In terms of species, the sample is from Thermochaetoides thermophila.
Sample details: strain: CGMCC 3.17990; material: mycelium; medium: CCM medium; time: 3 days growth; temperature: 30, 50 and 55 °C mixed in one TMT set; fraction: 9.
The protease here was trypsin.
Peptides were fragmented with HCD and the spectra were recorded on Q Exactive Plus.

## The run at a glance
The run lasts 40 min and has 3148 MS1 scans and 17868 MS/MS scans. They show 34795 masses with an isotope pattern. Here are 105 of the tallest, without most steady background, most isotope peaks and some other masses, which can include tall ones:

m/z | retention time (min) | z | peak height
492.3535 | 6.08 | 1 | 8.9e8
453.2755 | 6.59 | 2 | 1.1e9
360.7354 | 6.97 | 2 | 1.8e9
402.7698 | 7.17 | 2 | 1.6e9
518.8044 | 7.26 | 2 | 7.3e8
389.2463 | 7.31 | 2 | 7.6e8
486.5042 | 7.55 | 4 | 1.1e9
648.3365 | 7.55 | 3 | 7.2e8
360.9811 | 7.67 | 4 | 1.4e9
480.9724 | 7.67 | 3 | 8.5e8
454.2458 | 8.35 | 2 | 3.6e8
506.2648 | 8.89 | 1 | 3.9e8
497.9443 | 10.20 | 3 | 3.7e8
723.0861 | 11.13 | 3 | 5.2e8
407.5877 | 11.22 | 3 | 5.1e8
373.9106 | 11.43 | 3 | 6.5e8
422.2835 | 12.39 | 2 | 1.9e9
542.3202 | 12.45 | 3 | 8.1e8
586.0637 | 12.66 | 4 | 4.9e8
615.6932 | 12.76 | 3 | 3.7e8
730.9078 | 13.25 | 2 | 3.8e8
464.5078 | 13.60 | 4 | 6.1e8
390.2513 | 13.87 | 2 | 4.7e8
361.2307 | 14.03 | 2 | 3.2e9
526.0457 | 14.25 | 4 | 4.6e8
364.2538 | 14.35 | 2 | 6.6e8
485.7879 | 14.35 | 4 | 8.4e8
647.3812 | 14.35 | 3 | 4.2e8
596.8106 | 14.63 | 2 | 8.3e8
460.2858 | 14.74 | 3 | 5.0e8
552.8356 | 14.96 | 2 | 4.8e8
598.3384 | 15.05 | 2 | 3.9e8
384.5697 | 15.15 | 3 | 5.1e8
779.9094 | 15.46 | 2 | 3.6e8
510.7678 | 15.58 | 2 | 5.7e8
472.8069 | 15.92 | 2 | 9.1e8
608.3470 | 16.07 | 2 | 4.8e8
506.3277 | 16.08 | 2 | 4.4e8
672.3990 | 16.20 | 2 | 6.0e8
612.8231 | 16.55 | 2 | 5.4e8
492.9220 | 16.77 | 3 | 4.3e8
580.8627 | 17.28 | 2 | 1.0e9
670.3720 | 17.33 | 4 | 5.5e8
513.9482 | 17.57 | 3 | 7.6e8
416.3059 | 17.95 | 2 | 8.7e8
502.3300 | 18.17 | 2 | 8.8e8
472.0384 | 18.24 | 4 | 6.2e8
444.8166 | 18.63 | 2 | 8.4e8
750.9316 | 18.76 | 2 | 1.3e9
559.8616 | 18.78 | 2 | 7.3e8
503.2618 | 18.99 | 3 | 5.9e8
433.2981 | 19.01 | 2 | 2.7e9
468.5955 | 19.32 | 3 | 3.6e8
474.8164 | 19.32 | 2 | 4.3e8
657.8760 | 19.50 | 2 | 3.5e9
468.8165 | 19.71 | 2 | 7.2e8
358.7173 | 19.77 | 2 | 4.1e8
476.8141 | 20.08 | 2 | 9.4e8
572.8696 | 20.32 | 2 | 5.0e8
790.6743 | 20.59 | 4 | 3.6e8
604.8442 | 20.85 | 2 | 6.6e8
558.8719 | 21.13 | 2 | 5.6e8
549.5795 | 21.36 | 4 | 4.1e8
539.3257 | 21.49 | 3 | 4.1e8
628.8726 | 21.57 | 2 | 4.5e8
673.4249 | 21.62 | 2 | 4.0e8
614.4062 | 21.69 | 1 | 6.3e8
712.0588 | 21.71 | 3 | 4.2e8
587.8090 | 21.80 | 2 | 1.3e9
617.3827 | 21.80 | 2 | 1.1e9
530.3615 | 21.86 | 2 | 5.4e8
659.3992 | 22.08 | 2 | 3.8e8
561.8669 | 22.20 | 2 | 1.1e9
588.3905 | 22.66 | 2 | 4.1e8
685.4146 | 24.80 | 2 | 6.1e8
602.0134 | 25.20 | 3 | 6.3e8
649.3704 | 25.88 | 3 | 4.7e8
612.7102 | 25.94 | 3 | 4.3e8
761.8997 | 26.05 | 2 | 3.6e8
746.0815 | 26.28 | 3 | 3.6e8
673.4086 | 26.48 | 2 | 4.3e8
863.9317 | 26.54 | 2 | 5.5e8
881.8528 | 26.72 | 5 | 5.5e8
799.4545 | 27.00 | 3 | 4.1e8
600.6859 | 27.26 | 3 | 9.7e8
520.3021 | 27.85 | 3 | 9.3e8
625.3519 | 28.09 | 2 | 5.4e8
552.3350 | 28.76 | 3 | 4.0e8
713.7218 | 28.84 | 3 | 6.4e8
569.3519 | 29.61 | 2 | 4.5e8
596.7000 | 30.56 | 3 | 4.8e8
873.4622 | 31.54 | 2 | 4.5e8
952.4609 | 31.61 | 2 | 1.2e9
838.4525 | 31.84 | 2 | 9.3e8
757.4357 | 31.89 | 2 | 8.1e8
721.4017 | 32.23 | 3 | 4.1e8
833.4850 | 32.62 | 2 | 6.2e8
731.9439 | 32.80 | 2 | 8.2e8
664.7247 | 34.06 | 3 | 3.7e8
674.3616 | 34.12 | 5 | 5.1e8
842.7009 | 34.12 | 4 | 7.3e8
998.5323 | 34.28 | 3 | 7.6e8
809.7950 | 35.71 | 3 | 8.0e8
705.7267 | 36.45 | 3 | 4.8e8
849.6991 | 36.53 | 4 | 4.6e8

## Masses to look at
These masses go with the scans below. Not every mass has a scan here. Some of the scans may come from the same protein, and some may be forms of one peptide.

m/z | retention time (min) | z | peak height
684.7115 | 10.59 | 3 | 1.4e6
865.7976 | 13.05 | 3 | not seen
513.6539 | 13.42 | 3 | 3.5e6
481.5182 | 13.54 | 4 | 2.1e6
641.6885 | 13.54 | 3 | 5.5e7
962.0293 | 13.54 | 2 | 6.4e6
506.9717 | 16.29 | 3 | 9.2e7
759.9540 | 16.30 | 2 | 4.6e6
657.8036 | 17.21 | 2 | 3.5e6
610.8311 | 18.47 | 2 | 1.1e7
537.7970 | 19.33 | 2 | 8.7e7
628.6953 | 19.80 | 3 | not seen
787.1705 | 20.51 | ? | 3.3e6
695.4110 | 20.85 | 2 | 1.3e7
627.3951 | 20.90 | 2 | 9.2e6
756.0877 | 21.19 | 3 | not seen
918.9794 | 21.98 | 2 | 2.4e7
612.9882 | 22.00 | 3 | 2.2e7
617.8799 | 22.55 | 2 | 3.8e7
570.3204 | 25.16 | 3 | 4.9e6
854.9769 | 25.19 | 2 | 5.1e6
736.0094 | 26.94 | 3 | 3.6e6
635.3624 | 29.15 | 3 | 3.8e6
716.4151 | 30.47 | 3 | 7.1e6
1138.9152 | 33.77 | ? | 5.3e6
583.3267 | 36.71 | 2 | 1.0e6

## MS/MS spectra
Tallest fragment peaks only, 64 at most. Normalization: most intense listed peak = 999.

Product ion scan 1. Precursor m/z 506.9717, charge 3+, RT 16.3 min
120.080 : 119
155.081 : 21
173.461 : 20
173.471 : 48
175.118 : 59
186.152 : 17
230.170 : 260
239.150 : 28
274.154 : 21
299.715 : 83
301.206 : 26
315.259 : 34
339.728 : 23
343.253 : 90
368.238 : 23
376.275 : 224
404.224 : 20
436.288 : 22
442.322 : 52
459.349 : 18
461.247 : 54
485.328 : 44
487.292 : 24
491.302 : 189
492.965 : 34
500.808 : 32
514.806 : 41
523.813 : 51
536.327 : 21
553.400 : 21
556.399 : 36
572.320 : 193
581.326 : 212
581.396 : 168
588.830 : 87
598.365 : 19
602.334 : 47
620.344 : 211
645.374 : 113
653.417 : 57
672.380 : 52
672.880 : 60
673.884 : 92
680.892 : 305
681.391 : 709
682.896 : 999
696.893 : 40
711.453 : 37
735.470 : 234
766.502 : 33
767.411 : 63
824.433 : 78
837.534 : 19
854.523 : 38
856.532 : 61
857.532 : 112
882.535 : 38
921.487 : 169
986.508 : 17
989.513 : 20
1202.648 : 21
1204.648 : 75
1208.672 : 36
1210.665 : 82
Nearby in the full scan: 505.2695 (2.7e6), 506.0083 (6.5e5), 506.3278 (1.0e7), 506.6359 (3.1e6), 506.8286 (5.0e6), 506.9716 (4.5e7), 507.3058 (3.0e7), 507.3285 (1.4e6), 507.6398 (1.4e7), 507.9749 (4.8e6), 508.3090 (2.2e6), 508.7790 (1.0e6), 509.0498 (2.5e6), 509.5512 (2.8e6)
Top hit: [+229.1629]-IVRPGFEDK[+229.1629]
Posterior probability: 99%
Marked peaks: cleaved tag = 230.170 | b5-NH3 = 735.470 | y1 = 376.275 | y3 = 620.344 | b8^2 = 572.320 | y2 = 491.302 | y6 = 921.487 | b3-NH3 = 581.396 | immonium F = 120.080 | b1 = 343.253 | y8^2 = 588.830 | b3^2 = 299.715 | y5 = 824.433 | y4 = 767.411 | y6^2 = 461.247 | b2 = 442.322 | y3-H2O = 602.334 | b7^2 = 514.806 | b6-NH3 = 882.535 | a1 = 315.259 | b4-NH3^2 = 339.728 | b5-NH3^2 = 368.238
Probable second peptide in the scan: [+229.1629]-AIAPALAR, charge 2, m/z 506.33; its peaks: y1 = 175.118 | b3 = 485.328 | y6 = 598.365 | b5 = 653.417 | y7 = 711.453 | b6 = 766.502 | b7 = 837.534

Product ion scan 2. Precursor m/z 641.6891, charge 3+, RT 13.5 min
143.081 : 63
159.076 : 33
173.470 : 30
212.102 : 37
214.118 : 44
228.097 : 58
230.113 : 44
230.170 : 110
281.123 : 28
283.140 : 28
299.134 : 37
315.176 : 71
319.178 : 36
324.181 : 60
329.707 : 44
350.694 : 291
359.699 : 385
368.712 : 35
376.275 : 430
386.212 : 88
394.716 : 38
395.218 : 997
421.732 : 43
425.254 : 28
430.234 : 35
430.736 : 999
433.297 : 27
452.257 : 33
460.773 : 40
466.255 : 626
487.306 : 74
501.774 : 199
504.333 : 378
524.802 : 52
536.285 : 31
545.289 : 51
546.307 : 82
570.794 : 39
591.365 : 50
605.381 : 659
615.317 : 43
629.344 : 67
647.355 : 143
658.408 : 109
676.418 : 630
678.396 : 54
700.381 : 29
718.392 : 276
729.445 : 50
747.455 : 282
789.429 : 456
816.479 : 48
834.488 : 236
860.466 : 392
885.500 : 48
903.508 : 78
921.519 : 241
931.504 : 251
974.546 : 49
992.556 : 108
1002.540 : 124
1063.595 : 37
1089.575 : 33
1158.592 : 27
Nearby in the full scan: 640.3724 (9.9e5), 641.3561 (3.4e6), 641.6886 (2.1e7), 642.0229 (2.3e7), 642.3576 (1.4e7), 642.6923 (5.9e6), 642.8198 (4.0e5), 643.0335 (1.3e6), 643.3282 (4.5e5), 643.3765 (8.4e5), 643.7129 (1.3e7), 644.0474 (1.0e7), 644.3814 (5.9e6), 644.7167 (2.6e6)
Top hit: [+229.1629]-STQTAAAAASSAATQK[+229.1629]
Posterior probability: 99%
Marked peaks: y3 = 605.381 | y4 = 676.418 | b6 = 789.429 | y1 = 376.275 | b7 = 860.466 | y2 = 504.333 | y5 = 747.455 | b5 = 718.392 | b8 = 931.504 | y7 = 921.519 | y6 = 834.488 | b4 = 647.355 | b9 = 1002.540 | cleaved tag = 230.170 | y4-H2O = 658.408 | y8 = 992.556 | b3 = 546.307 | y7-H2O = 903.508 | y2-NH3 = 487.306 | b4-H2O = 629.344 | internal AA = 143.081 | y5-H2O = 729.445 | y8-H2O = 974.546 | y6-H2O = 816.479 | internal AAA = 214.118 | y4-H2O^2 = 329.707 | internal TQ = 230.113 | y9 = 1063.595 | internal TQ-H2O = 212.102 | y7-H2O^2 = 452.257 | internal AS = 159.076 | b10 = 1089.575 | b5-H2O = 700.381 | b11-H2O = 1158.592

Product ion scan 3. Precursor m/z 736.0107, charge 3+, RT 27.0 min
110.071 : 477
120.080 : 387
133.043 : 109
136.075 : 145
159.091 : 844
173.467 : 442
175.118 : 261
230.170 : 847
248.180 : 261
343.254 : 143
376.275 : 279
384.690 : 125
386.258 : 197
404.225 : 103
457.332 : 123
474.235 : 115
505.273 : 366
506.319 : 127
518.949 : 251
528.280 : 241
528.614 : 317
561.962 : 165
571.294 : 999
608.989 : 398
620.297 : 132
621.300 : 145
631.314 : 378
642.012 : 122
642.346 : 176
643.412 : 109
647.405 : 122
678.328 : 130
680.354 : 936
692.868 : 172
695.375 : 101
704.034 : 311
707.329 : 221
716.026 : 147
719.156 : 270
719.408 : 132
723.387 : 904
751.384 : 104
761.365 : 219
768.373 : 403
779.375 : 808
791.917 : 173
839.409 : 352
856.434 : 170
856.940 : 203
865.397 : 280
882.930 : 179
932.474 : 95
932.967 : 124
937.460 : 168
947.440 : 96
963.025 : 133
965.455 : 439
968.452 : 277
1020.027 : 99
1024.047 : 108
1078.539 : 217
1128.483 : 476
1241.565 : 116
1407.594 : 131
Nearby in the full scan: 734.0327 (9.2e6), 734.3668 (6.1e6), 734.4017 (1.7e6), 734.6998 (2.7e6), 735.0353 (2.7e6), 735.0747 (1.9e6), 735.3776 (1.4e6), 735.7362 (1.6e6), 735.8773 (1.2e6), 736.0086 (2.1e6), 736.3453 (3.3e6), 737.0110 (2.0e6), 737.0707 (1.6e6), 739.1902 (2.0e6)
Top hit: [+229.1629]-DEFGTWLC[+57.0215]EAHNEVNR
Posterior probability: 99%
Marked peaks: cleaved tag = 230.170 | immonium W = 159.091 | b5 = 779.375 | immonium H = 110.071 | y9 = 1128.483 | b6 = 965.455 | y6 = 768.373 | immonium F = 120.080 | y5 = 631.314 | y7 = 839.409 | y8 = 968.452 | y1 = 175.118 | b5-H2O = 761.365 | b7 = 1078.539 | a6 = 937.460 | b4 = 678.328 | y6^2 = 384.690 | y10 = 1241.565 | b2 = 474.235 | immonium C(cam) = 133.043 | a5 = 751.384 | b6-H2O = 947.440

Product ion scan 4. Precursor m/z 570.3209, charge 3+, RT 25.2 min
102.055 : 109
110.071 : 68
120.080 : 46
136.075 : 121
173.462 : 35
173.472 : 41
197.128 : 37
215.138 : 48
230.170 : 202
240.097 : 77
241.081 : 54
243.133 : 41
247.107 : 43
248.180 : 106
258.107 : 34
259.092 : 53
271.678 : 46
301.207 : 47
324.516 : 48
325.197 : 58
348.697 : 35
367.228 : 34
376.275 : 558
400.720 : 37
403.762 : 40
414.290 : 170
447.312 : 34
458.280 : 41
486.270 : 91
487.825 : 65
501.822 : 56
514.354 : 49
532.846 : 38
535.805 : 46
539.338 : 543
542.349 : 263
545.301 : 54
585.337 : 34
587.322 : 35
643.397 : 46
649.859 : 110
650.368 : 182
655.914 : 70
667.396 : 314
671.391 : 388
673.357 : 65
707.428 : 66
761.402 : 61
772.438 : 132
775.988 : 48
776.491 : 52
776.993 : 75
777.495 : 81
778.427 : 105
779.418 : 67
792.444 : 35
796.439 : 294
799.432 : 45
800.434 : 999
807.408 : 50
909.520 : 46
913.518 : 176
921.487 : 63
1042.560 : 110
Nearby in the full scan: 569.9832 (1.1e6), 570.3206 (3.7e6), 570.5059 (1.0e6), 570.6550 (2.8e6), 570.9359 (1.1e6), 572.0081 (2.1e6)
Top hit: [+229.1629]-ALQEEIEQYK[+229.1629]
Posterior probability: 99%
Marked peaks: b5 = 800.434 | y1 = 376.275 | y2 = 539.338 | b4 = 671.391 | y3 = 667.396 | y4 = 796.439 | b3 = 542.349 | cleaved tag = 230.170 | y3-NH3 = 650.368 | b6 = 913.518 | b2 = 414.290 | a5 = 772.438 | immonium Y = 136.075 | b7 = 1042.560 | immonium E = 102.055 | y4-H2O = 778.427 | internal QE-H2O = 240.097 | y4-NH3 = 779.418 | internal EE-H2O = 241.081 | internal EE = 259.092 | a3 = 514.354 | internal EI-CO = 215.138 | b1 = 301.207 | a4 = 643.397 | y5 = 909.520 | internal EI = 243.133 | internal QE = 258.107

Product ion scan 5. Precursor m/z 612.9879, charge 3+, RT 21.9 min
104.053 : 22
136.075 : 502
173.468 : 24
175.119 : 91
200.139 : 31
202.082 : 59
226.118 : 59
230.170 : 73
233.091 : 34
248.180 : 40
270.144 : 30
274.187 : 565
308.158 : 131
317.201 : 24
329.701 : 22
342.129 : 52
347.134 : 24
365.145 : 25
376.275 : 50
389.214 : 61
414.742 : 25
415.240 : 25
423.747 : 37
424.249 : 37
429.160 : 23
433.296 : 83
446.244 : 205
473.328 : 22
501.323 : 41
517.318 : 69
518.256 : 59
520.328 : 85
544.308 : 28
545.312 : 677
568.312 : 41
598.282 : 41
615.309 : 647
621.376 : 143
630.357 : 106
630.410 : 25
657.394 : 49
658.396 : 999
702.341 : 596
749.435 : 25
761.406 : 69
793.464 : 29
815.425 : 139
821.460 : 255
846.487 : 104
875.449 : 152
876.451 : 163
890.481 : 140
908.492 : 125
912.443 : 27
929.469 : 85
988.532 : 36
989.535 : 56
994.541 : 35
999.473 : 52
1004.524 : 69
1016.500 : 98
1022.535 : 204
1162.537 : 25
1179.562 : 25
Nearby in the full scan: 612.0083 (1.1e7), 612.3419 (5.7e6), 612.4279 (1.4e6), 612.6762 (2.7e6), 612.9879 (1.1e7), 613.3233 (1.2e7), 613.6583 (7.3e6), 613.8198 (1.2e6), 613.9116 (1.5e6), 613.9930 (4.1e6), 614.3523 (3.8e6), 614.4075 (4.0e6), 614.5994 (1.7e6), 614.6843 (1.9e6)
Top hit: [+229.1629]-SEVIYSNLSPEDVR
Posterior probability: 99%
Marked peaks: b4 = 658.396 | b3 = 545.312 | y5 = 615.309 | y6 = 702.341 | y2 = 274.187 | immonium Y = 136.075 | b5 = 821.460 | b2 = 446.244 | b7 = 1022.535 | b6-H2O = 890.481 | y7 = 815.425 | y5^2 = 308.158 | b6 = 908.492 | y9 = 1016.500 | y1 = 175.119 | y8 = 929.469 | cleaved tag = 230.170 | a3 = 517.318 | b7-H2O = 1004.524 | y3 = 389.214 | internal SN = 202.082 | y4 = 518.256 | y9-NH3 = 999.473 | internal PED = 342.129 | y5-NH3 = 598.282 | a7 = 994.541 | a5 = 793.464 | y8-NH3 = 912.443 | y10 = 1179.562 | internal YSN = 365.145 | y10-NH3 = 1162.537 | b1 = 317.201 | internal YSN-H2O = 347.134 | internal SPED = 429.160
Probable second peptide in the scan: [+229.1629]-SALEMNLPQTSGK[+229.1629], charge 3, m/z 612.01; its peaks: y1 = 376.275 | y2 = 433.296 | b3 = 501.323 | y3 = 520.328 | y4 = 621.376 | y5 = 749.435 | b5 = 761.406 | y6 = 846.487 | b6 = 875.449 | b7 = 988.532

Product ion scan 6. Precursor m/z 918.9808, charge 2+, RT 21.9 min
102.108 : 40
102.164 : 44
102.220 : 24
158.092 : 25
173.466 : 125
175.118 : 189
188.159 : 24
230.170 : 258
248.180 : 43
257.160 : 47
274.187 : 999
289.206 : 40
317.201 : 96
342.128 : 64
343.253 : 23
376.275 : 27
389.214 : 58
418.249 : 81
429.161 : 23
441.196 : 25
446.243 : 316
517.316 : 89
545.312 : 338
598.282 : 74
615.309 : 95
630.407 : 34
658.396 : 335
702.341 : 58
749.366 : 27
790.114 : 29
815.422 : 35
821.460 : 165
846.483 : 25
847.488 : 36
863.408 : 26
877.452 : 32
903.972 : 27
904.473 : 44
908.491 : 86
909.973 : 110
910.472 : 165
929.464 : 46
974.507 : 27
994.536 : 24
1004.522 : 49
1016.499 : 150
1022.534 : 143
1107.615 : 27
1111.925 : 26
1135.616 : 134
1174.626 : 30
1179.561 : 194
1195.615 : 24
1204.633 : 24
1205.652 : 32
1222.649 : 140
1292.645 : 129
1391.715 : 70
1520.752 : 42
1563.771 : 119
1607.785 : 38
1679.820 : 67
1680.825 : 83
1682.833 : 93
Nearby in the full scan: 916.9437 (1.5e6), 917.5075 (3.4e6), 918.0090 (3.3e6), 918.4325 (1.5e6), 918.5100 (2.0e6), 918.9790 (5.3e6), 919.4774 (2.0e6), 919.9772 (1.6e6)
The same neutral mass as scan 5, at another charge and at about the same time. Shared peaks include scan 5's y2, y3, y5, y6, y7, y8, y9 and y10.
Top hit: [+229.1629]-SEVIYSNLSPEDVR
Posterior probability: 99%
Marked peaks: y2 = 274.187 | b3 = 545.312 | b4 = 658.396 | b2 = 446.243 | cleaved tag = 230.170 | y10 = 1179.561 | y1 = 175.118 | parent-NH3^2 = 910.472 | b5 = 821.460 | y9 = 1016.499 | b7 = 1022.534 | b9 = 1222.649 | b8 = 1135.616 | y11 = 1292.645 | b12 = 1563.771 | parent-H2O^2 = 909.973 | b1 = 317.201 | y5 = 615.309 | a3 = 517.316 | b6 = 908.491 | a2 = 418.249 | y5-NH3 = 598.282 | y12 = 1391.715 | internal PED = 342.128 | y3 = 389.214 | y6 = 702.341 | b7-H2O = 1004.522 | y2-NH3 = 257.160 | y8 = 929.464 | y13 = 1520.752 | a1 = 289.206 | y7 = 815.422 | a8 = 1107.615 | internal PEDV = 441.196 | y1-NH3 = 158.092 | b9-H2O = 1204.633 | a7 = 994.536 | internal SPED = 429.161

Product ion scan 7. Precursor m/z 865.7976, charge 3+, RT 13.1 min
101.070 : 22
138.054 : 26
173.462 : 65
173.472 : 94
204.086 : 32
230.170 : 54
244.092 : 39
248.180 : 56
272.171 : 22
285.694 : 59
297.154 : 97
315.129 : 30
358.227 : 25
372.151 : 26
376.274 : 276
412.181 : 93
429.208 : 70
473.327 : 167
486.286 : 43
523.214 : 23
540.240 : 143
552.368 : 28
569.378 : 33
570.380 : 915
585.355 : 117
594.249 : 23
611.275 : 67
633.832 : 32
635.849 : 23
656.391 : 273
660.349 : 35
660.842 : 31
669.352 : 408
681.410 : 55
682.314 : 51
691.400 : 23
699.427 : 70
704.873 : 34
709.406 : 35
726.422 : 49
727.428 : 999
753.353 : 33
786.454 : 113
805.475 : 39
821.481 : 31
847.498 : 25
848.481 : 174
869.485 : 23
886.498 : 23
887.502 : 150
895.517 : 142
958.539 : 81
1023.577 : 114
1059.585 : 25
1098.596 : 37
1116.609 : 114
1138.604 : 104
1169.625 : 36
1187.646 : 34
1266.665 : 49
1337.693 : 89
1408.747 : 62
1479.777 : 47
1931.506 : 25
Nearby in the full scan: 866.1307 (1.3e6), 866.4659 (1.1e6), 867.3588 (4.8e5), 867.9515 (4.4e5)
Top hit: [+229.1629]-QQVAAPAQDQAAAGTATSEPPK[+229.1629]
Posterior probability: 99%
Marked peaks: b5 = 727.428 | y3 = 570.380 | y1 = 376.274 | b4 = 656.391 | y2 = 473.327 | y6 = 887.502 | internal PAQDQ = 540.240 | b7 = 895.517 | b3 = 585.355 | y9 = 1116.609 | b8 = 1023.577 | y5 = 786.454 | b9 = 1138.604 | internal PAQ = 297.154 | internal PAQD = 412.181 | b11 = 1337.693 | y7 = 958.539 | y4 = 699.427 | internal PAQDQA = 611.275 | b12 = 1408.747 | y3^2 = 285.694 | y4-H2O = 681.410 | cleaved tag = 230.170 | b10 = 1266.665 | b13 = 1479.777 | b2 = 486.286 | internal QD = 244.092 | y9-H2O = 1098.596 | y10-H2O = 1169.625 | y10 = 1187.646 | internal AQD = 315.129 | y3-H2O = 552.368 | internal QDQ = 372.151 | b1 = 358.227 | y8 = 1059.585 | y6-H2O = 869.485 | immonium Q = 101.070

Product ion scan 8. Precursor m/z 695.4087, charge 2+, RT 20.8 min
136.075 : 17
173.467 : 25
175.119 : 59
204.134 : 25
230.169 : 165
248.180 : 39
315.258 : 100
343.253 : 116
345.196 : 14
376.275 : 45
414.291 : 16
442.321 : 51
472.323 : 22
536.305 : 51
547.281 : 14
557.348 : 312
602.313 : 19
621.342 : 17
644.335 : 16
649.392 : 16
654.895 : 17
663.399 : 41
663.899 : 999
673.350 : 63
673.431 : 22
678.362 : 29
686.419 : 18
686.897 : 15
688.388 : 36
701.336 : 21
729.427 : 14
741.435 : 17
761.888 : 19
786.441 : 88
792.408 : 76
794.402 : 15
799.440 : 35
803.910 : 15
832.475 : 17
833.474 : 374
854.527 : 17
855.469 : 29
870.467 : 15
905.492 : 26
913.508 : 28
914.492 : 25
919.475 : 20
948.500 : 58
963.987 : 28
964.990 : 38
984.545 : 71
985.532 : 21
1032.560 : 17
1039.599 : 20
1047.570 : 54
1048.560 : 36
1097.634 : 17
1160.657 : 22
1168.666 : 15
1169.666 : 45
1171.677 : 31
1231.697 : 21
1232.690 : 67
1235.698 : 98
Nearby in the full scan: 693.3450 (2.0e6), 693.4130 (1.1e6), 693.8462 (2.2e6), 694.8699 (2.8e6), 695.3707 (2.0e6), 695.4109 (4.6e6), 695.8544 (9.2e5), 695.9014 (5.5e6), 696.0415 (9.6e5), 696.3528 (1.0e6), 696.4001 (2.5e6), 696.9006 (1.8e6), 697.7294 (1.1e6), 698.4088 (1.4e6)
Top hit: [+229.1629]-LVDPSIC[+57.0215]K[+229.1629]
Posterior probability: 99%
Marked peaks: y5 = 833.474 | b3 = 557.348 | cleaved tag = 230.169 | b1 = 343.253 | a1 = 315.258 | y6 = 948.500 | y7 = 1047.570 | b2 = 442.321 | y2 = 536.305 | y1 = 376.275 | b5 = 741.435 | y3 = 649.392 | parent-NH3^2 = 686.897

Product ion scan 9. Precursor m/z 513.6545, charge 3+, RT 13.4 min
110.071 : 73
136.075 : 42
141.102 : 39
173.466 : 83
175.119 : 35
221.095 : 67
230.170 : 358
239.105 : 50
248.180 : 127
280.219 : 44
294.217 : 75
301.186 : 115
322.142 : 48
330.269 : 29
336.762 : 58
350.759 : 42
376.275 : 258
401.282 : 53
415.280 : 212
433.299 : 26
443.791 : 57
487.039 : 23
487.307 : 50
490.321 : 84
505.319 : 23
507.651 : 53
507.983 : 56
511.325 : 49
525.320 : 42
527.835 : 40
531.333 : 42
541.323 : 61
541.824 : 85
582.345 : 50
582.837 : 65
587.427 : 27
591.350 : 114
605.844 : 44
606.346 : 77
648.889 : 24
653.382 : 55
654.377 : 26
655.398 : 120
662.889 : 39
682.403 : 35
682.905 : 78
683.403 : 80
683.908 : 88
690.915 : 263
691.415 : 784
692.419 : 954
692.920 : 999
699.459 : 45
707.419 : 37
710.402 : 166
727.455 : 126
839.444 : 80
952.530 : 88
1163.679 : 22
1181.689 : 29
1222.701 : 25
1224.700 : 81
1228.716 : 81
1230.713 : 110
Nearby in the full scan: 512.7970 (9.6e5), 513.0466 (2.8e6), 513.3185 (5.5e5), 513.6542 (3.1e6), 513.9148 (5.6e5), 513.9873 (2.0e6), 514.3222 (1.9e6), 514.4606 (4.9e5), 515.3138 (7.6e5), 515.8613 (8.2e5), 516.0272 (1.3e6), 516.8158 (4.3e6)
Top hit: [+229.1629]-K[+229.1629]LEGYNK[+229.1629]
Posterior probability: 99%
Marked peaks: cleaved tag = 230.170 | y1 = 376.275 | b3^2 = 415.280 | y4 = 710.402 | y6 = 952.530 | y2 = 490.321 | y5 = 839.444 | b1^2 = 294.217 | b4^2 = 443.791 | parent-NH3^3 = 507.983 | y3 = 653.382 | parent-H2O^3 = 507.651 | b6^2 = 582.345 | b2^2 = 350.759 | immonium Y = 136.075 | b5^2 = 525.320 | b1 = 587.427 | b6 = 1163.679

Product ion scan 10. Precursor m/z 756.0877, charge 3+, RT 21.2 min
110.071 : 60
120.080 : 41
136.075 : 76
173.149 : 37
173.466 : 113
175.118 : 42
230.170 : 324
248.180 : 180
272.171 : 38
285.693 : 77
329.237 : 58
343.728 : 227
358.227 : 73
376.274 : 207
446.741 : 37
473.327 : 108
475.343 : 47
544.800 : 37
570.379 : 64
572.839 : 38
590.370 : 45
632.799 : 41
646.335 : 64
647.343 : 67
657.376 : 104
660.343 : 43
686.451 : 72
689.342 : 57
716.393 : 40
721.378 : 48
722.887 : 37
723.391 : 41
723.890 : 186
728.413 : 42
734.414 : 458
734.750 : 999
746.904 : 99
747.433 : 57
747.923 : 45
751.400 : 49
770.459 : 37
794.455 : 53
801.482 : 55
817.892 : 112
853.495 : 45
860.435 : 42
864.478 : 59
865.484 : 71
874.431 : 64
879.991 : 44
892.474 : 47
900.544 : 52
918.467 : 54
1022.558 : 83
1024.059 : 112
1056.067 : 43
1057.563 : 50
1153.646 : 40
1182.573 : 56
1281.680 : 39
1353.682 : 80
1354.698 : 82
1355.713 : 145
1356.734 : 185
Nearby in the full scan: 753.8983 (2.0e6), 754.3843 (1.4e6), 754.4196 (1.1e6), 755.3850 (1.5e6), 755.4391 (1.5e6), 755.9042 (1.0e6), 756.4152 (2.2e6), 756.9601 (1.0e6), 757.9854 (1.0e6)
Top hit: [+229.1629]-TSM[+15.9949]GVITGEMLVDGK[+229.1629]PR isolated at M+1
Posterior probability: 75%
Competing matches: other (prob. 25%)
Marked peaks: parent-CH4SO^3+i = 734.750 | parent-CH4SO^3 = 734.414 | cleaved tag = 230.170 | y4^2 = 343.728 | b5-CH4SO = 657.376 | y4 = 686.451 | y5 = 801.482 | y6 = 900.544 | b5 = 721.378 | y1 = 175.118 | y11^2 = 716.393 | y2 = 272.171 | y8^2 = 572.839 | b6-CH4SO = 770.459

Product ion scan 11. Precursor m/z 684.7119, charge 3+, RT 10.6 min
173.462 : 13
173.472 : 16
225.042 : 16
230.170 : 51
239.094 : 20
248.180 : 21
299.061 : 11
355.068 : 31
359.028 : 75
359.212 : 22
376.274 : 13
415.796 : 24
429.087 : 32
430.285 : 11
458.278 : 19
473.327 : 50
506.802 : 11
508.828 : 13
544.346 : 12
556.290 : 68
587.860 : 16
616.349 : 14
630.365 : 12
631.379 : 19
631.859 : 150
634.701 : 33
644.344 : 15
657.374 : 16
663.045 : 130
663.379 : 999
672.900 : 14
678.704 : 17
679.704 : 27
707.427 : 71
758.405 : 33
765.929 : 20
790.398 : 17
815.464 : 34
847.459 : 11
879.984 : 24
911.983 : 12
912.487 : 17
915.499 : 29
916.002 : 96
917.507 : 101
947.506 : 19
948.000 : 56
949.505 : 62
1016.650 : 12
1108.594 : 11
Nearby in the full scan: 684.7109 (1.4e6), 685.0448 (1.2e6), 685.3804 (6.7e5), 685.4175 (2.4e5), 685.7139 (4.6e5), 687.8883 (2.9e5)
Top hit: [+229.1629]-EVGEM[+15.9949]SSAGEK[+229.1629]PK[+229.1629]
Posterior probability: 90%
Marked peaks: parent-CH4SO^3 = 663.379 | cleaved tag = 230.170 | y2 = 473.327 | y12-CH4SO^2 = 815.464 | y3^2 = 415.796 | b1 = 359.212 | y8^2 = 631.379 | b2 = 458.278 | b11^2 = 790.398 | parent-H2O^3 = 678.704 | y7^2 = 587.860 | b4 = 644.344 | a4 = 616.349 | y1 = 376.274 | y5^2 = 508.828 | y5 = 1016.650 | y6^2 = 544.346 | a2 = 430.285 | y12^2 = 847.459

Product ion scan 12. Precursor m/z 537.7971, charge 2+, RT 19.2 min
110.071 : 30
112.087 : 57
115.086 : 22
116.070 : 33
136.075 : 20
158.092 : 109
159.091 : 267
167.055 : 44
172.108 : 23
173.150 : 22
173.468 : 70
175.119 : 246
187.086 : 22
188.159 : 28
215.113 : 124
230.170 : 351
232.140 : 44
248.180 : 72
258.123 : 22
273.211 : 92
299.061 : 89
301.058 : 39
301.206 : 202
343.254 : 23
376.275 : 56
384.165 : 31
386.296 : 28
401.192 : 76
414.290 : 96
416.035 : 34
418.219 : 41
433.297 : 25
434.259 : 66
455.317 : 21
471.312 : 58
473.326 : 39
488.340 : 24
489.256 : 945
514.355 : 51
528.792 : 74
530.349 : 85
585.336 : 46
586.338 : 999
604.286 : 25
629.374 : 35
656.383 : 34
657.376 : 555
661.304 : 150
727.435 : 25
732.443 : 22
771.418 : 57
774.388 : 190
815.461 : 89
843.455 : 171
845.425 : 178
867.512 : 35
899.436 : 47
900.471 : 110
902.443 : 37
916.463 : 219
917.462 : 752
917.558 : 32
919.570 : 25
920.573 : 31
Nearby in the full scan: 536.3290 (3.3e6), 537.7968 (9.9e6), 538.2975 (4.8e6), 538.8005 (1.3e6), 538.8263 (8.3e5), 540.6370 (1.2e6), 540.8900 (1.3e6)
Top hit: [+229.1629]-ALGDAWGR
Posterior probability: 99%
Marked peaks: b4 = 586.338 | y4 = 489.256 | b5 = 657.376 | cleaved tag = 230.170 | immonium W = 159.091 | y1 = 175.119 | b1 = 301.206 | y7 = 774.388 | b6 = 843.455 | y6 = 661.304 | y2-NH3 = 215.113 | b7 = 900.471 | y1-NH3 = 158.092 | b2 = 414.290 | a1 = 273.211 | a6 = 815.461 | y3-NH3 = 401.192 | parent-H2O^2 = 528.792 | b3 = 471.312 | immonium R-NH3 = 112.087 | y2 = 232.140 | y3 = 418.219 | a2 = 386.296 | y5 = 604.286 | internal AW = 258.123

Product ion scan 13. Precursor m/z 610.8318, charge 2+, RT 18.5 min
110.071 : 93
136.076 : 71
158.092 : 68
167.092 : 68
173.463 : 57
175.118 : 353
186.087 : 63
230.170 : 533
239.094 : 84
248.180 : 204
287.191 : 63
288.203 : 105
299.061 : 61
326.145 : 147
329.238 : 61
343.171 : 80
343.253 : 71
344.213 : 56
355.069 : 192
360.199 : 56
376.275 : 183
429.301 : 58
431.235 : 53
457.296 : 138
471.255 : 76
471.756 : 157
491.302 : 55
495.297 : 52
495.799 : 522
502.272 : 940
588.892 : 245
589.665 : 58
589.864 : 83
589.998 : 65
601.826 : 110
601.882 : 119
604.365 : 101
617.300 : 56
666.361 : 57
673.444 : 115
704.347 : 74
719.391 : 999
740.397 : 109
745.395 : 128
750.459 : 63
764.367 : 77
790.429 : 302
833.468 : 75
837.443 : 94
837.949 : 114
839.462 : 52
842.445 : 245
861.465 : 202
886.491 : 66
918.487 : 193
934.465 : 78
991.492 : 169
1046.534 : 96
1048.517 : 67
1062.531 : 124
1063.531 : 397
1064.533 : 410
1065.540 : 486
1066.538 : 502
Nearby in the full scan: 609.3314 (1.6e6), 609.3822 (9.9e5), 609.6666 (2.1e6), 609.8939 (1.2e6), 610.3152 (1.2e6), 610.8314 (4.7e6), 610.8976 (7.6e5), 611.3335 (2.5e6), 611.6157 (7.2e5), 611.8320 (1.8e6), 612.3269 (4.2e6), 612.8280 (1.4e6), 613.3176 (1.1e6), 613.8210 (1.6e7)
Top hit: [+229.1629]-GGLFDAAGQR
Posterior probability: 99%
Marked peaks: b5 = 719.391 | y5 = 502.272 | cleaved tag = 230.170 | y1 = 175.118 | b6 = 790.429 | b7 = 861.465 | b8 = 918.487 | b3 = 457.296 | parent-H2O^2 = 601.826 | b4 = 604.365 | y3-NH3 = 343.171 | y9 = 934.465 | y7 = 764.367 | a7 = 833.468 | y1-NH3 = 158.092 | b1 = 287.191 | a3 = 429.301 | y3 = 360.199 | b2 = 344.213 | y6 = 617.300 | y4 = 431.235

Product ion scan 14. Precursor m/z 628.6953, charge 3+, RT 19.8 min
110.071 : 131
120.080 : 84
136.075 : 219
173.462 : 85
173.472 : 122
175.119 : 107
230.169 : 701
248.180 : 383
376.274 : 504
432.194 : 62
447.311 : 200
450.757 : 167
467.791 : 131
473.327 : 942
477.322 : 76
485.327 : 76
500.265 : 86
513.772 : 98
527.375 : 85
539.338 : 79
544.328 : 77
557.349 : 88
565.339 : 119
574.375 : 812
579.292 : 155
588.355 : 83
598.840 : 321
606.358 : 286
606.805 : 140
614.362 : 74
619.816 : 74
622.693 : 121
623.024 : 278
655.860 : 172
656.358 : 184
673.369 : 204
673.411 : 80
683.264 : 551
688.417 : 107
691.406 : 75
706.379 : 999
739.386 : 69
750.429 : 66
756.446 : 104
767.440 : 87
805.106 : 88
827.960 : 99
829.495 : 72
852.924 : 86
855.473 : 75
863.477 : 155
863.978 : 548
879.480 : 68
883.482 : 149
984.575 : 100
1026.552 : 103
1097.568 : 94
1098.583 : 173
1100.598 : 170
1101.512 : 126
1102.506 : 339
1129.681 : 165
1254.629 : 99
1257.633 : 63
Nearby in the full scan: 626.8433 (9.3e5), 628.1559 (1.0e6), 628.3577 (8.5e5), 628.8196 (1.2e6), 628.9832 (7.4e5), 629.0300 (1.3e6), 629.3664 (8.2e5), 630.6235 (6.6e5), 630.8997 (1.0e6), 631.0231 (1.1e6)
Top hit: [+229.1629]-SGAVEARPWLDPK[+229.1629]
Posterior probability: 85%
Competing matches: other (prob. 15%)
Marked peaks: b11^2 = 706.379 | y2 = 473.327 | cleaved tag = 230.169 | y1 = 376.274 | y8^2 = 606.358 | parent-NH3^3 = 623.024 | b5 = 673.369 | b7^2 = 450.757 | b7-NH3 = 883.482 | parent-H2O^3 = 622.693 | y6 = 984.575 | y3 = 588.355 | b4 = 544.328

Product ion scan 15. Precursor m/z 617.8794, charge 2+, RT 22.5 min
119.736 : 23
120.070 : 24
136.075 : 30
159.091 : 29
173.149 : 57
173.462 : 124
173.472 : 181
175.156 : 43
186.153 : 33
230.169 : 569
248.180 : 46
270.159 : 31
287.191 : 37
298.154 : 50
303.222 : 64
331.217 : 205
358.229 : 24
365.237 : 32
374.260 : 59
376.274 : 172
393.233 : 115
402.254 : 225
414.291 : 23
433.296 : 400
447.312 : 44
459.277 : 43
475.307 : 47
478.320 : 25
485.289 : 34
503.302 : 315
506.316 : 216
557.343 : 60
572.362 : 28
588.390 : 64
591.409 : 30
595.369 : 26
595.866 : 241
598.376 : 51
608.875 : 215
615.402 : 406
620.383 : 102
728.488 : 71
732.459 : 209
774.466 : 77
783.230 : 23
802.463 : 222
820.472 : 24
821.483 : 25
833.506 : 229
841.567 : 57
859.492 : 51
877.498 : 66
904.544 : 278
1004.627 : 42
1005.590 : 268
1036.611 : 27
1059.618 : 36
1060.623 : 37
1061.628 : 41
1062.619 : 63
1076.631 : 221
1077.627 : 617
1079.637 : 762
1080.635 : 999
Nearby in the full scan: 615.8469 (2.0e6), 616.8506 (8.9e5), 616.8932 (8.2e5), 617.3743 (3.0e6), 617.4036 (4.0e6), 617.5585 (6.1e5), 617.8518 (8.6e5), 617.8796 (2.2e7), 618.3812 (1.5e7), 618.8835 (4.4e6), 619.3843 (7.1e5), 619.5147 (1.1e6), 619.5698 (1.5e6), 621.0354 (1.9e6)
Top hit: [+229.1629]-TATLWGK[+229.1629]
Posterior probability: 95%
Marked peaks: cleaved tag = 230.169 | y2 = 433.296 | b3 = 503.302 | y6 = 904.544 | y5 = 833.506 | b2 = 402.254 | b5 = 802.463 | parent-H2O^2 = 608.875 | y4 = 732.459 | b1 = 331.217 | y1 = 376.274 | a5 = 774.466 | a1 = 303.222 | a2 = 374.260 | b4-H2O = 598.376 | b6 = 859.492 | a3 = 475.307 | b3-H2O = 485.289 | immonium W = 159.091

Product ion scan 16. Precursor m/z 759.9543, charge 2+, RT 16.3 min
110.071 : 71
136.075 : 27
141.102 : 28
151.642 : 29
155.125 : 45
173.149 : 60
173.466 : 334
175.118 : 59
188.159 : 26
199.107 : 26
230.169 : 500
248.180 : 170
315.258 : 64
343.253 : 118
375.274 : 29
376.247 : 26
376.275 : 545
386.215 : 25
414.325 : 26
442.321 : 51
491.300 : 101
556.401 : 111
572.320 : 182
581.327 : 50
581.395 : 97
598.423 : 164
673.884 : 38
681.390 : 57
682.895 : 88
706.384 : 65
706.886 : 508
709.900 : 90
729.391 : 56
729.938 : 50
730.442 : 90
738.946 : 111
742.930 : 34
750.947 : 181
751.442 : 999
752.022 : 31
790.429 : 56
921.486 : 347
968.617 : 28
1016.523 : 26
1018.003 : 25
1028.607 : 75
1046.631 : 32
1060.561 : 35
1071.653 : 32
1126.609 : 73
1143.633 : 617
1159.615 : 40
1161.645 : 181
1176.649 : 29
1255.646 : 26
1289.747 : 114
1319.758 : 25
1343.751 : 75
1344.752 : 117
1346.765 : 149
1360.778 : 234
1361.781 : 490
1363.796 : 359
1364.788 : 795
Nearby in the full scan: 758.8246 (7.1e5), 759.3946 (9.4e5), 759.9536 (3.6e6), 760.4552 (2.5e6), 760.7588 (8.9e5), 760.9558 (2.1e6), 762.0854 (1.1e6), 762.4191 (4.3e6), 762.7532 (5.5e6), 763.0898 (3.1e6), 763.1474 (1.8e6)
Same neutral mass as scan 1, at another charge and at about the same time. The peaks in common include that scan's b1, b2, b8^2, y1, y2 and y6.
Top hit: [+229.1629]-IVRPGFEDK[+229.1629]
Posterior probability: 95%
Marked peaks: parent-NH3^2 = 751.442 | b8 = 1143.633 | y1 = 376.275 | cleaved tag = 230.169 | y6 = 921.486 | b8^2 = 572.320 | parent-H2O^2 = 750.947 | b3 = 598.423 | b1 = 343.253 | y2 = 491.300 | b3-NH3 = 581.395 | b7 = 1028.607 | b8-NH3 = 1126.609 | a1 = 315.258 | b2 = 442.321 | y7-NH3 = 1060.561 | y8 = 1176.649 | a2 = 414.325

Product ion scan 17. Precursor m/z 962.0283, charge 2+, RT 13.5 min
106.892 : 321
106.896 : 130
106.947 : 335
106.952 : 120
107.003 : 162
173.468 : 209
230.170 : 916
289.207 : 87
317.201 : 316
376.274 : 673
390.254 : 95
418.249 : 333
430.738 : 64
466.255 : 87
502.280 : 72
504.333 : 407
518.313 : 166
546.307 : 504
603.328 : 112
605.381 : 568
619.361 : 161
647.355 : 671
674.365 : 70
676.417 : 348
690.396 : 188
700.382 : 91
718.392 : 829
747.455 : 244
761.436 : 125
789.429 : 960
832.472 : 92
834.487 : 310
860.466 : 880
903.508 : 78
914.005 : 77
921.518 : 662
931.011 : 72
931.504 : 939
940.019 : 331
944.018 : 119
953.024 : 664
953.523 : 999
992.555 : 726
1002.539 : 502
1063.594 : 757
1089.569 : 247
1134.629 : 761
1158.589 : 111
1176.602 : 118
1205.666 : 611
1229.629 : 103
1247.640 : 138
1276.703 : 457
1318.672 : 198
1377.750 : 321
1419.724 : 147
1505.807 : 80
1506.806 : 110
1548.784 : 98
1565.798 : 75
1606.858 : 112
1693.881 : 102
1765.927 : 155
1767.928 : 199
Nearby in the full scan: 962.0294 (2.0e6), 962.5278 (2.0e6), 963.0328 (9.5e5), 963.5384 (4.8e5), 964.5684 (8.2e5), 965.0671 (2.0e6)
Same neutral mass as scan 2, at another charge and at about the same time. Recurring here: scan 2's y2, y3, y4, y5, y6, y7, y8 and y9.
Top hit: [+229.1629]-STQTAAAAASSAATQK[+229.1629]
Posterior probability: 99%
Marked peaks: parent-NH3^2 = 953.523 | b6 = 789.429 | b8 = 931.504 | cleaved tag = 230.170 | b7 = 860.466 | b5 = 718.392 | y10 = 1134.629 | y9 = 1063.594 | y8 = 992.555 | y1 = 376.274 | b4 = 647.355 | parent-H2O^2 = 953.024 | y7 = 921.518 | y11 = 1205.666 | y3 = 605.381 | b3 = 546.307 | b9 = 1002.539 | y12 = 1276.703 | y2 = 504.333 | y4 = 676.417 | b2 = 418.249 | y13 = 1377.750 | b1 = 317.201 | y6 = 834.487 | b10 = 1089.569 | y5 = 747.455 | b13 = 1318.672 | a5 = 690.396 | a3 = 518.313 | a4 = 619.361 | b14 = 1419.724 | b12 = 1247.640 | a6 = 761.436 | b11 = 1176.602 | y15 = 1606.858 | b11-H2O = 1158.589 | y14+i = 1506.806 | b12-H2O = 1229.629 | a2 = 390.254 | a7 = 832.472 | b5-H2O = 700.382 | a1 = 289.207 | y14 = 1505.807 | y7-H2O = 903.508

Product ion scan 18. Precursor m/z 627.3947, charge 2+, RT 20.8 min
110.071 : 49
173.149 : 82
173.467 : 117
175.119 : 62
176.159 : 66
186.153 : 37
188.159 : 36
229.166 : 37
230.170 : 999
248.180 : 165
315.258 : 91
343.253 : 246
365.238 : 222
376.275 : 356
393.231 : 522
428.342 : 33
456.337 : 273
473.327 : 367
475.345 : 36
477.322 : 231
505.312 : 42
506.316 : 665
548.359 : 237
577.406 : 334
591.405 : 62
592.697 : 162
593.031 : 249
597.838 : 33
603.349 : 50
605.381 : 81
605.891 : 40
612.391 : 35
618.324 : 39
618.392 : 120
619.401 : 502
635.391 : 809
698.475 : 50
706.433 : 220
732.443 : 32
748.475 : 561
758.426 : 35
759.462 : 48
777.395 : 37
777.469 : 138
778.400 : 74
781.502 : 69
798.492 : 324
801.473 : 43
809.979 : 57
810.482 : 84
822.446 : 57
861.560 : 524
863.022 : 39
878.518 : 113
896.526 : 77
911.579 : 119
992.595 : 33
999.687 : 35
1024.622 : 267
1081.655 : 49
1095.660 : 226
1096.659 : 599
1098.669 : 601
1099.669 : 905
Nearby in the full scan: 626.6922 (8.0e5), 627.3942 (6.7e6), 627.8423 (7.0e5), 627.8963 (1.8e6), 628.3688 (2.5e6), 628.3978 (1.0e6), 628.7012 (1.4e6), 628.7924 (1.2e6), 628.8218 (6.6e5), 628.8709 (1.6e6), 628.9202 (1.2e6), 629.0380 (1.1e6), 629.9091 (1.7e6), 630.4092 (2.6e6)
Top hit: [+229.1629]-YLISATK[+229.1629]
Posterior probability: 99%
Marked peaks: cleaved tag = 230.170 | y4 = 635.391 | b2 = 506.316 | y5 = 748.475 | y6 = 861.560 | b1 = 393.231 | b3 = 619.401 | y1 = 376.275 | y3 = 548.359 | y2 = 477.322 | a1 = 365.238 | b4 = 706.433 | b5 = 777.469 | parent-H2O^2 = 618.392 | b6 = 878.518 | a3 = 591.405 | b5-H2O = 759.462

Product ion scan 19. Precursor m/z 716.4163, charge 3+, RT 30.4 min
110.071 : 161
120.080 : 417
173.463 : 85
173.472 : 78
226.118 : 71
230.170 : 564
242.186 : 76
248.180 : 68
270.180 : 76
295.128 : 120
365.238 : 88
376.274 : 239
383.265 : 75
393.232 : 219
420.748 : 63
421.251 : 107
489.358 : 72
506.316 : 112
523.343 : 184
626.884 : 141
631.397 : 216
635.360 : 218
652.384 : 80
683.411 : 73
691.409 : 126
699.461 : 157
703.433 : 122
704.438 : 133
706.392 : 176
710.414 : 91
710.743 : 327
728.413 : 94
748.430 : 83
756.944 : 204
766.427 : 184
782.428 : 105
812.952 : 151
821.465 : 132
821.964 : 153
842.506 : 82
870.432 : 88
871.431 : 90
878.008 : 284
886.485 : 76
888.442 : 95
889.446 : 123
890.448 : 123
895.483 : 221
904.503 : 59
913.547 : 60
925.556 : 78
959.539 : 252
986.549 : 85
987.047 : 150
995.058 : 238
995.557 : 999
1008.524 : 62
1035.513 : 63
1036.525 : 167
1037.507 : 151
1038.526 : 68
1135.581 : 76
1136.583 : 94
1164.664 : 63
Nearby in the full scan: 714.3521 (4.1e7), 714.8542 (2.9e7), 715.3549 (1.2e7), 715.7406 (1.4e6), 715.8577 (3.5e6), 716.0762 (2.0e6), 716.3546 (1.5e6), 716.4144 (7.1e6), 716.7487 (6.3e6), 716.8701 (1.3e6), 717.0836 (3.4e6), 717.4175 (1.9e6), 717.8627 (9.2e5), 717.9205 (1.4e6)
Top hit: [+229.1629]-YLEFLK[+229.1629]ENEFK[+229.1629]
Posterior probability: 99%
Marked peaks: cleaved tag = 230.170 | immonium F = 120.080 | parent-NH3^3 = 710.743 | y10^2 = 878.008 | y1 = 376.274 | b1 = 393.232 | b3 = 635.360 | y8^2 = 756.944 | y4 = 766.427 | y2 = 523.343 | y9^2+i = 821.964 | b9^2 = 812.952 | b6^2 = 626.884 | y9^2 = 821.465 | b7^2 = 691.409 | b2 = 506.316 | b4 = 782.428 | parent-H2O^3 = 710.414 | a1 = 365.238 | b8^2 = 748.430 | y3 = 652.384 | b10^2 = 886.485 | y7^2 = 683.411

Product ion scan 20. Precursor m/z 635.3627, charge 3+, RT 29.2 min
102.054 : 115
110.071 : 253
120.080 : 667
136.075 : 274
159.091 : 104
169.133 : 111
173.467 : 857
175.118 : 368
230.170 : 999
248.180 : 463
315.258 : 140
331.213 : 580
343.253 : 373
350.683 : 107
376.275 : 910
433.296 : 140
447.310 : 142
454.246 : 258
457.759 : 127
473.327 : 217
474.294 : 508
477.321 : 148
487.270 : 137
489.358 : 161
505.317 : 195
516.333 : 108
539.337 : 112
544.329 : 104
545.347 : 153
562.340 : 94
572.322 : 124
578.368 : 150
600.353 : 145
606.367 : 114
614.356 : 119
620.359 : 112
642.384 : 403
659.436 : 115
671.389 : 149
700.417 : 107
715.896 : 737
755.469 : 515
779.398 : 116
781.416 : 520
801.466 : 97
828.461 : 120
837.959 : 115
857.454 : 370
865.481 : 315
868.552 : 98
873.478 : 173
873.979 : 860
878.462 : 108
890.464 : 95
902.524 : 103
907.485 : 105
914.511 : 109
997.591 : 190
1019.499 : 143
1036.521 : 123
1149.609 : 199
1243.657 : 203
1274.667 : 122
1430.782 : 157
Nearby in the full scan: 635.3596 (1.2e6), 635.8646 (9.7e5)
Top hit: [+229.1629]-LMPAILEMDK[+229.1629]ER
Posterior probability: 99%
Marked peaks: cleaved tag = 230.170 | y10^2 = 715.896 | y3^2 = 331.213 | y11^2 = 781.416 | b5 = 755.469 | b2 = 474.294 | b4 = 642.384 | b1 = 343.253 | y1 = 175.118 | b11^2 = 865.481 | y5^2 = 454.246 | b9 = 1243.657 | y7 = 1149.609 | b7 = 997.591 | y10 = 1430.782 | y6-NH3 = 1019.499 | a1 = 315.258 | y6 = 1036.521 | immonium E = 102.054 | y5 = 907.485 | b6 = 868.552 | y5-NH3 = 890.464

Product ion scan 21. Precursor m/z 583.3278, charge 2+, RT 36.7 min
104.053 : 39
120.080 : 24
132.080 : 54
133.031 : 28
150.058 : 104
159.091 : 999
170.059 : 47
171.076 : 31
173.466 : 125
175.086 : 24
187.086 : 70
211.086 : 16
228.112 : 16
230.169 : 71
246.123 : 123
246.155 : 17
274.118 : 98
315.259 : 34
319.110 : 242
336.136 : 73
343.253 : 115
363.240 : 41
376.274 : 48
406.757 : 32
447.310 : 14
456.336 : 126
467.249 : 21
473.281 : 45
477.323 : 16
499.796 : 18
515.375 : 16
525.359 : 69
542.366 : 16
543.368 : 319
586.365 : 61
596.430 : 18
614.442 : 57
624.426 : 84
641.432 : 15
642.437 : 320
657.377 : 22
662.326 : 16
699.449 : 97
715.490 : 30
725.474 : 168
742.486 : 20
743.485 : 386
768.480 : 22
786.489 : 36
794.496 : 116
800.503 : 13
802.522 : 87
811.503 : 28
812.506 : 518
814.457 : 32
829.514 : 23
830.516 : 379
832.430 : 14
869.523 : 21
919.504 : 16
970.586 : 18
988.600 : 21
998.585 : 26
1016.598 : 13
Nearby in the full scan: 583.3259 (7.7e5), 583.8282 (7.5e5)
Top hit: [+229.1629]-ILSVTSWM
Posterior probability: 99%
Marked peaks: immonium W = 159.091 | b6-H2O = 812.506 | b5 = 743.485 | b6 = 830.516 | b4 = 642.437 | b3 = 543.368 | b5-H2O = 725.474 | b2 = 456.336 | internal SW-CO = 246.123 | b1 = 343.253 | y1 = 150.058 | internal SW = 274.118 | a6 = 802.522 | b4-H2O = 624.426 | y2 = 336.136 | cleaved tag = 230.169 | b3-H2O = 525.359 | a4 = 614.442 | immonium M = 104.053 | a1 = 315.259 | a5 = 715.490 | b7-H2O = 998.585 | a7 = 988.600 | a3 = 515.375 | b7 = 1016.598

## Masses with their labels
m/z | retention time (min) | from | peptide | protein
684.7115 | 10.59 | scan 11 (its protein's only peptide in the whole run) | [+229.1629]-EVGEM[+15.9949]SSAGEK[+229.1629]PK[+229.1629] | UBX domain-containing protein 2 (G0S1C2) (rests on one peptide)
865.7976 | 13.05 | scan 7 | [+229.1629]-QQVAAPAQDQAAAGTATSEPPK[+229.1629] | Sulfhydryl oxidase (G0SB10)
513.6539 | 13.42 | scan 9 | [+229.1629]-K[+229.1629]LEGYNK[+229.1629] | Nicotinate-nucleotide pyrophosphorylase [carboxylating] (G0S1U1)
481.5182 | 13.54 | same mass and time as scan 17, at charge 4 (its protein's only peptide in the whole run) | [+229.1629]-STQTAAAAASSAATQK[+229.1629] | Cytochrome oxidase c assembly-domain-containing protein (G0S990) (rests on one peptide)
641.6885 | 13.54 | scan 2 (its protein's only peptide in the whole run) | [+229.1629]-STQTAAAAASSAATQK[+229.1629] | Cytochrome oxidase c assembly-domain-containing protein (G0S990) (rests on one peptide)
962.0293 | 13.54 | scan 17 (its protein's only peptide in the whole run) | [+229.1629]-STQTAAAAASSAATQK[+229.1629] | Cytochrome oxidase c assembly-domain-containing protein (G0S990) (rests on one peptide)
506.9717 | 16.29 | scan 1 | [+229.1629]-IVRPGFEDK[+229.1629] | Putative ATP-binding cassette (ABC) transporter protein (G0S9N5)
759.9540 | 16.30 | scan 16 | [+229.1629]-IVRPGFEDK[+229.1629] | Putative ATP-binding cassette (ABC) transporter protein (G0S9N5)
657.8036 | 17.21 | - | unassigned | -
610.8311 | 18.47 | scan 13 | [+229.1629]-GGLFDAAGQR | Nicotinate-nucleotide pyrophosphorylase [carboxylating] (G0S1U1)
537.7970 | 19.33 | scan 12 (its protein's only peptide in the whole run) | [+229.1629]-ALGDAWGR | Uncharacterized protein (G0S1W9) (rests on one peptide)
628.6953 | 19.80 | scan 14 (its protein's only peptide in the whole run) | [+229.1629]-SGAVEARPWLDPK[+229.1629] | Monooxygenase-like protein (G0SHZ9) (rests on one peptide)
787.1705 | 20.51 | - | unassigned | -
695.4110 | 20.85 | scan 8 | [+229.1629]-LVDPSIC[+57.0215]K[+229.1629] | Acid phosphatase-like protein (G0S0H0)
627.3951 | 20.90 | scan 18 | [+229.1629]-YLISATK[+229.1629] | Acid phosphatase-like protein (G0S0H0)
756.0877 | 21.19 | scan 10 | [+229.1629]-TSM[+15.9949]GVITGEMLVDGK[+229.1629]PR isolated at M+1 (uncertain) | Putative ATP-binding cassette (ABC) transporter protein (G0S9N5), if the peptide is right
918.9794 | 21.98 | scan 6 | [+229.1629]-SEVIYSNLSPEDVR | Nicotinate-nucleotide pyrophosphorylase [carboxylating] (G0S1U1)
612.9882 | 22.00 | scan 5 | [+229.1629]-SEVIYSNLSPEDVR | Nicotinate-nucleotide pyrophosphorylase [carboxylating] (G0S1U1)
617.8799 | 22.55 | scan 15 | [+229.1629]-TATLWGK[+229.1629] | Nicotinate-nucleotide pyrophosphorylase [carboxylating] (G0S1U1)
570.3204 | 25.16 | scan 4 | [+229.1629]-ALQEEIEQYK[+229.1629] | Putative ATP-binding cassette (ABC) transporter protein (G0S9N5)
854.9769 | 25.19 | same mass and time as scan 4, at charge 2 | [+229.1629]-ALQEEIEQYK[+229.1629] | Putative ATP-binding cassette (ABC) transporter protein (G0S9N5)
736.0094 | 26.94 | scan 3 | [+229.1629]-DEFGTWLC[+57.0215]EAHNEVNR | Sulfhydryl oxidase (G0SB10)
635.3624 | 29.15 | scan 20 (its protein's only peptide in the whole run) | [+229.1629]-LMPAILEMDK[+229.1629]ER | WW domain-containing protein (G0S8B9) (rests on one peptide)
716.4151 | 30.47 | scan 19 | [+229.1629]-YLEFLK[+229.1629]ENEFK[+229.1629] | Nicotinate-nucleotide pyrophosphorylase [carboxylating] (G0S1U1)
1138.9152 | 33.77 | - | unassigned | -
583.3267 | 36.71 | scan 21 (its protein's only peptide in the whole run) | [+229.1629]-ILSVTSWM | Dehydrogenase-like protein (G0S3F5) (rests on one peptide)

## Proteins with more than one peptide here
- Scans 1, 4 and 16: 2 peptides of Putative ATP-binding cassette (ABC) transporter protein (CTHT_0046530, G0S9N5, Chaetomium thermophilum). These scans cover residues 468-476 and 496-505 of its 1552 residues. Scan 10 may belong here too.
- Scans 3 and 7: 2 peptides of Sulfhydryl oxidase (CTHT_0048490, G0SB10, Chaetomium thermophilum). These scans cover residues 9-30 and 142-157 of its 768 residues.
- Scans 5, 6, 9, 13, 15 and 19: 5 peptides of Nicotinate-nucleotide pyrophosphorylase [carboxylating] (CTHT_0014810, G0S1U1, Chaetomium thermophilum). These scans cover residues 257-266, 372-382, 599-619 and 935-941 of its 1194 residues.
- Scans 8 and 18: 2 peptides of Acid phosphatase-like protein (CTHT_0009990, G0S0H0, Chaetomium thermophilum). These scans cover residues 162-168 and 180-187 of its 466 residues.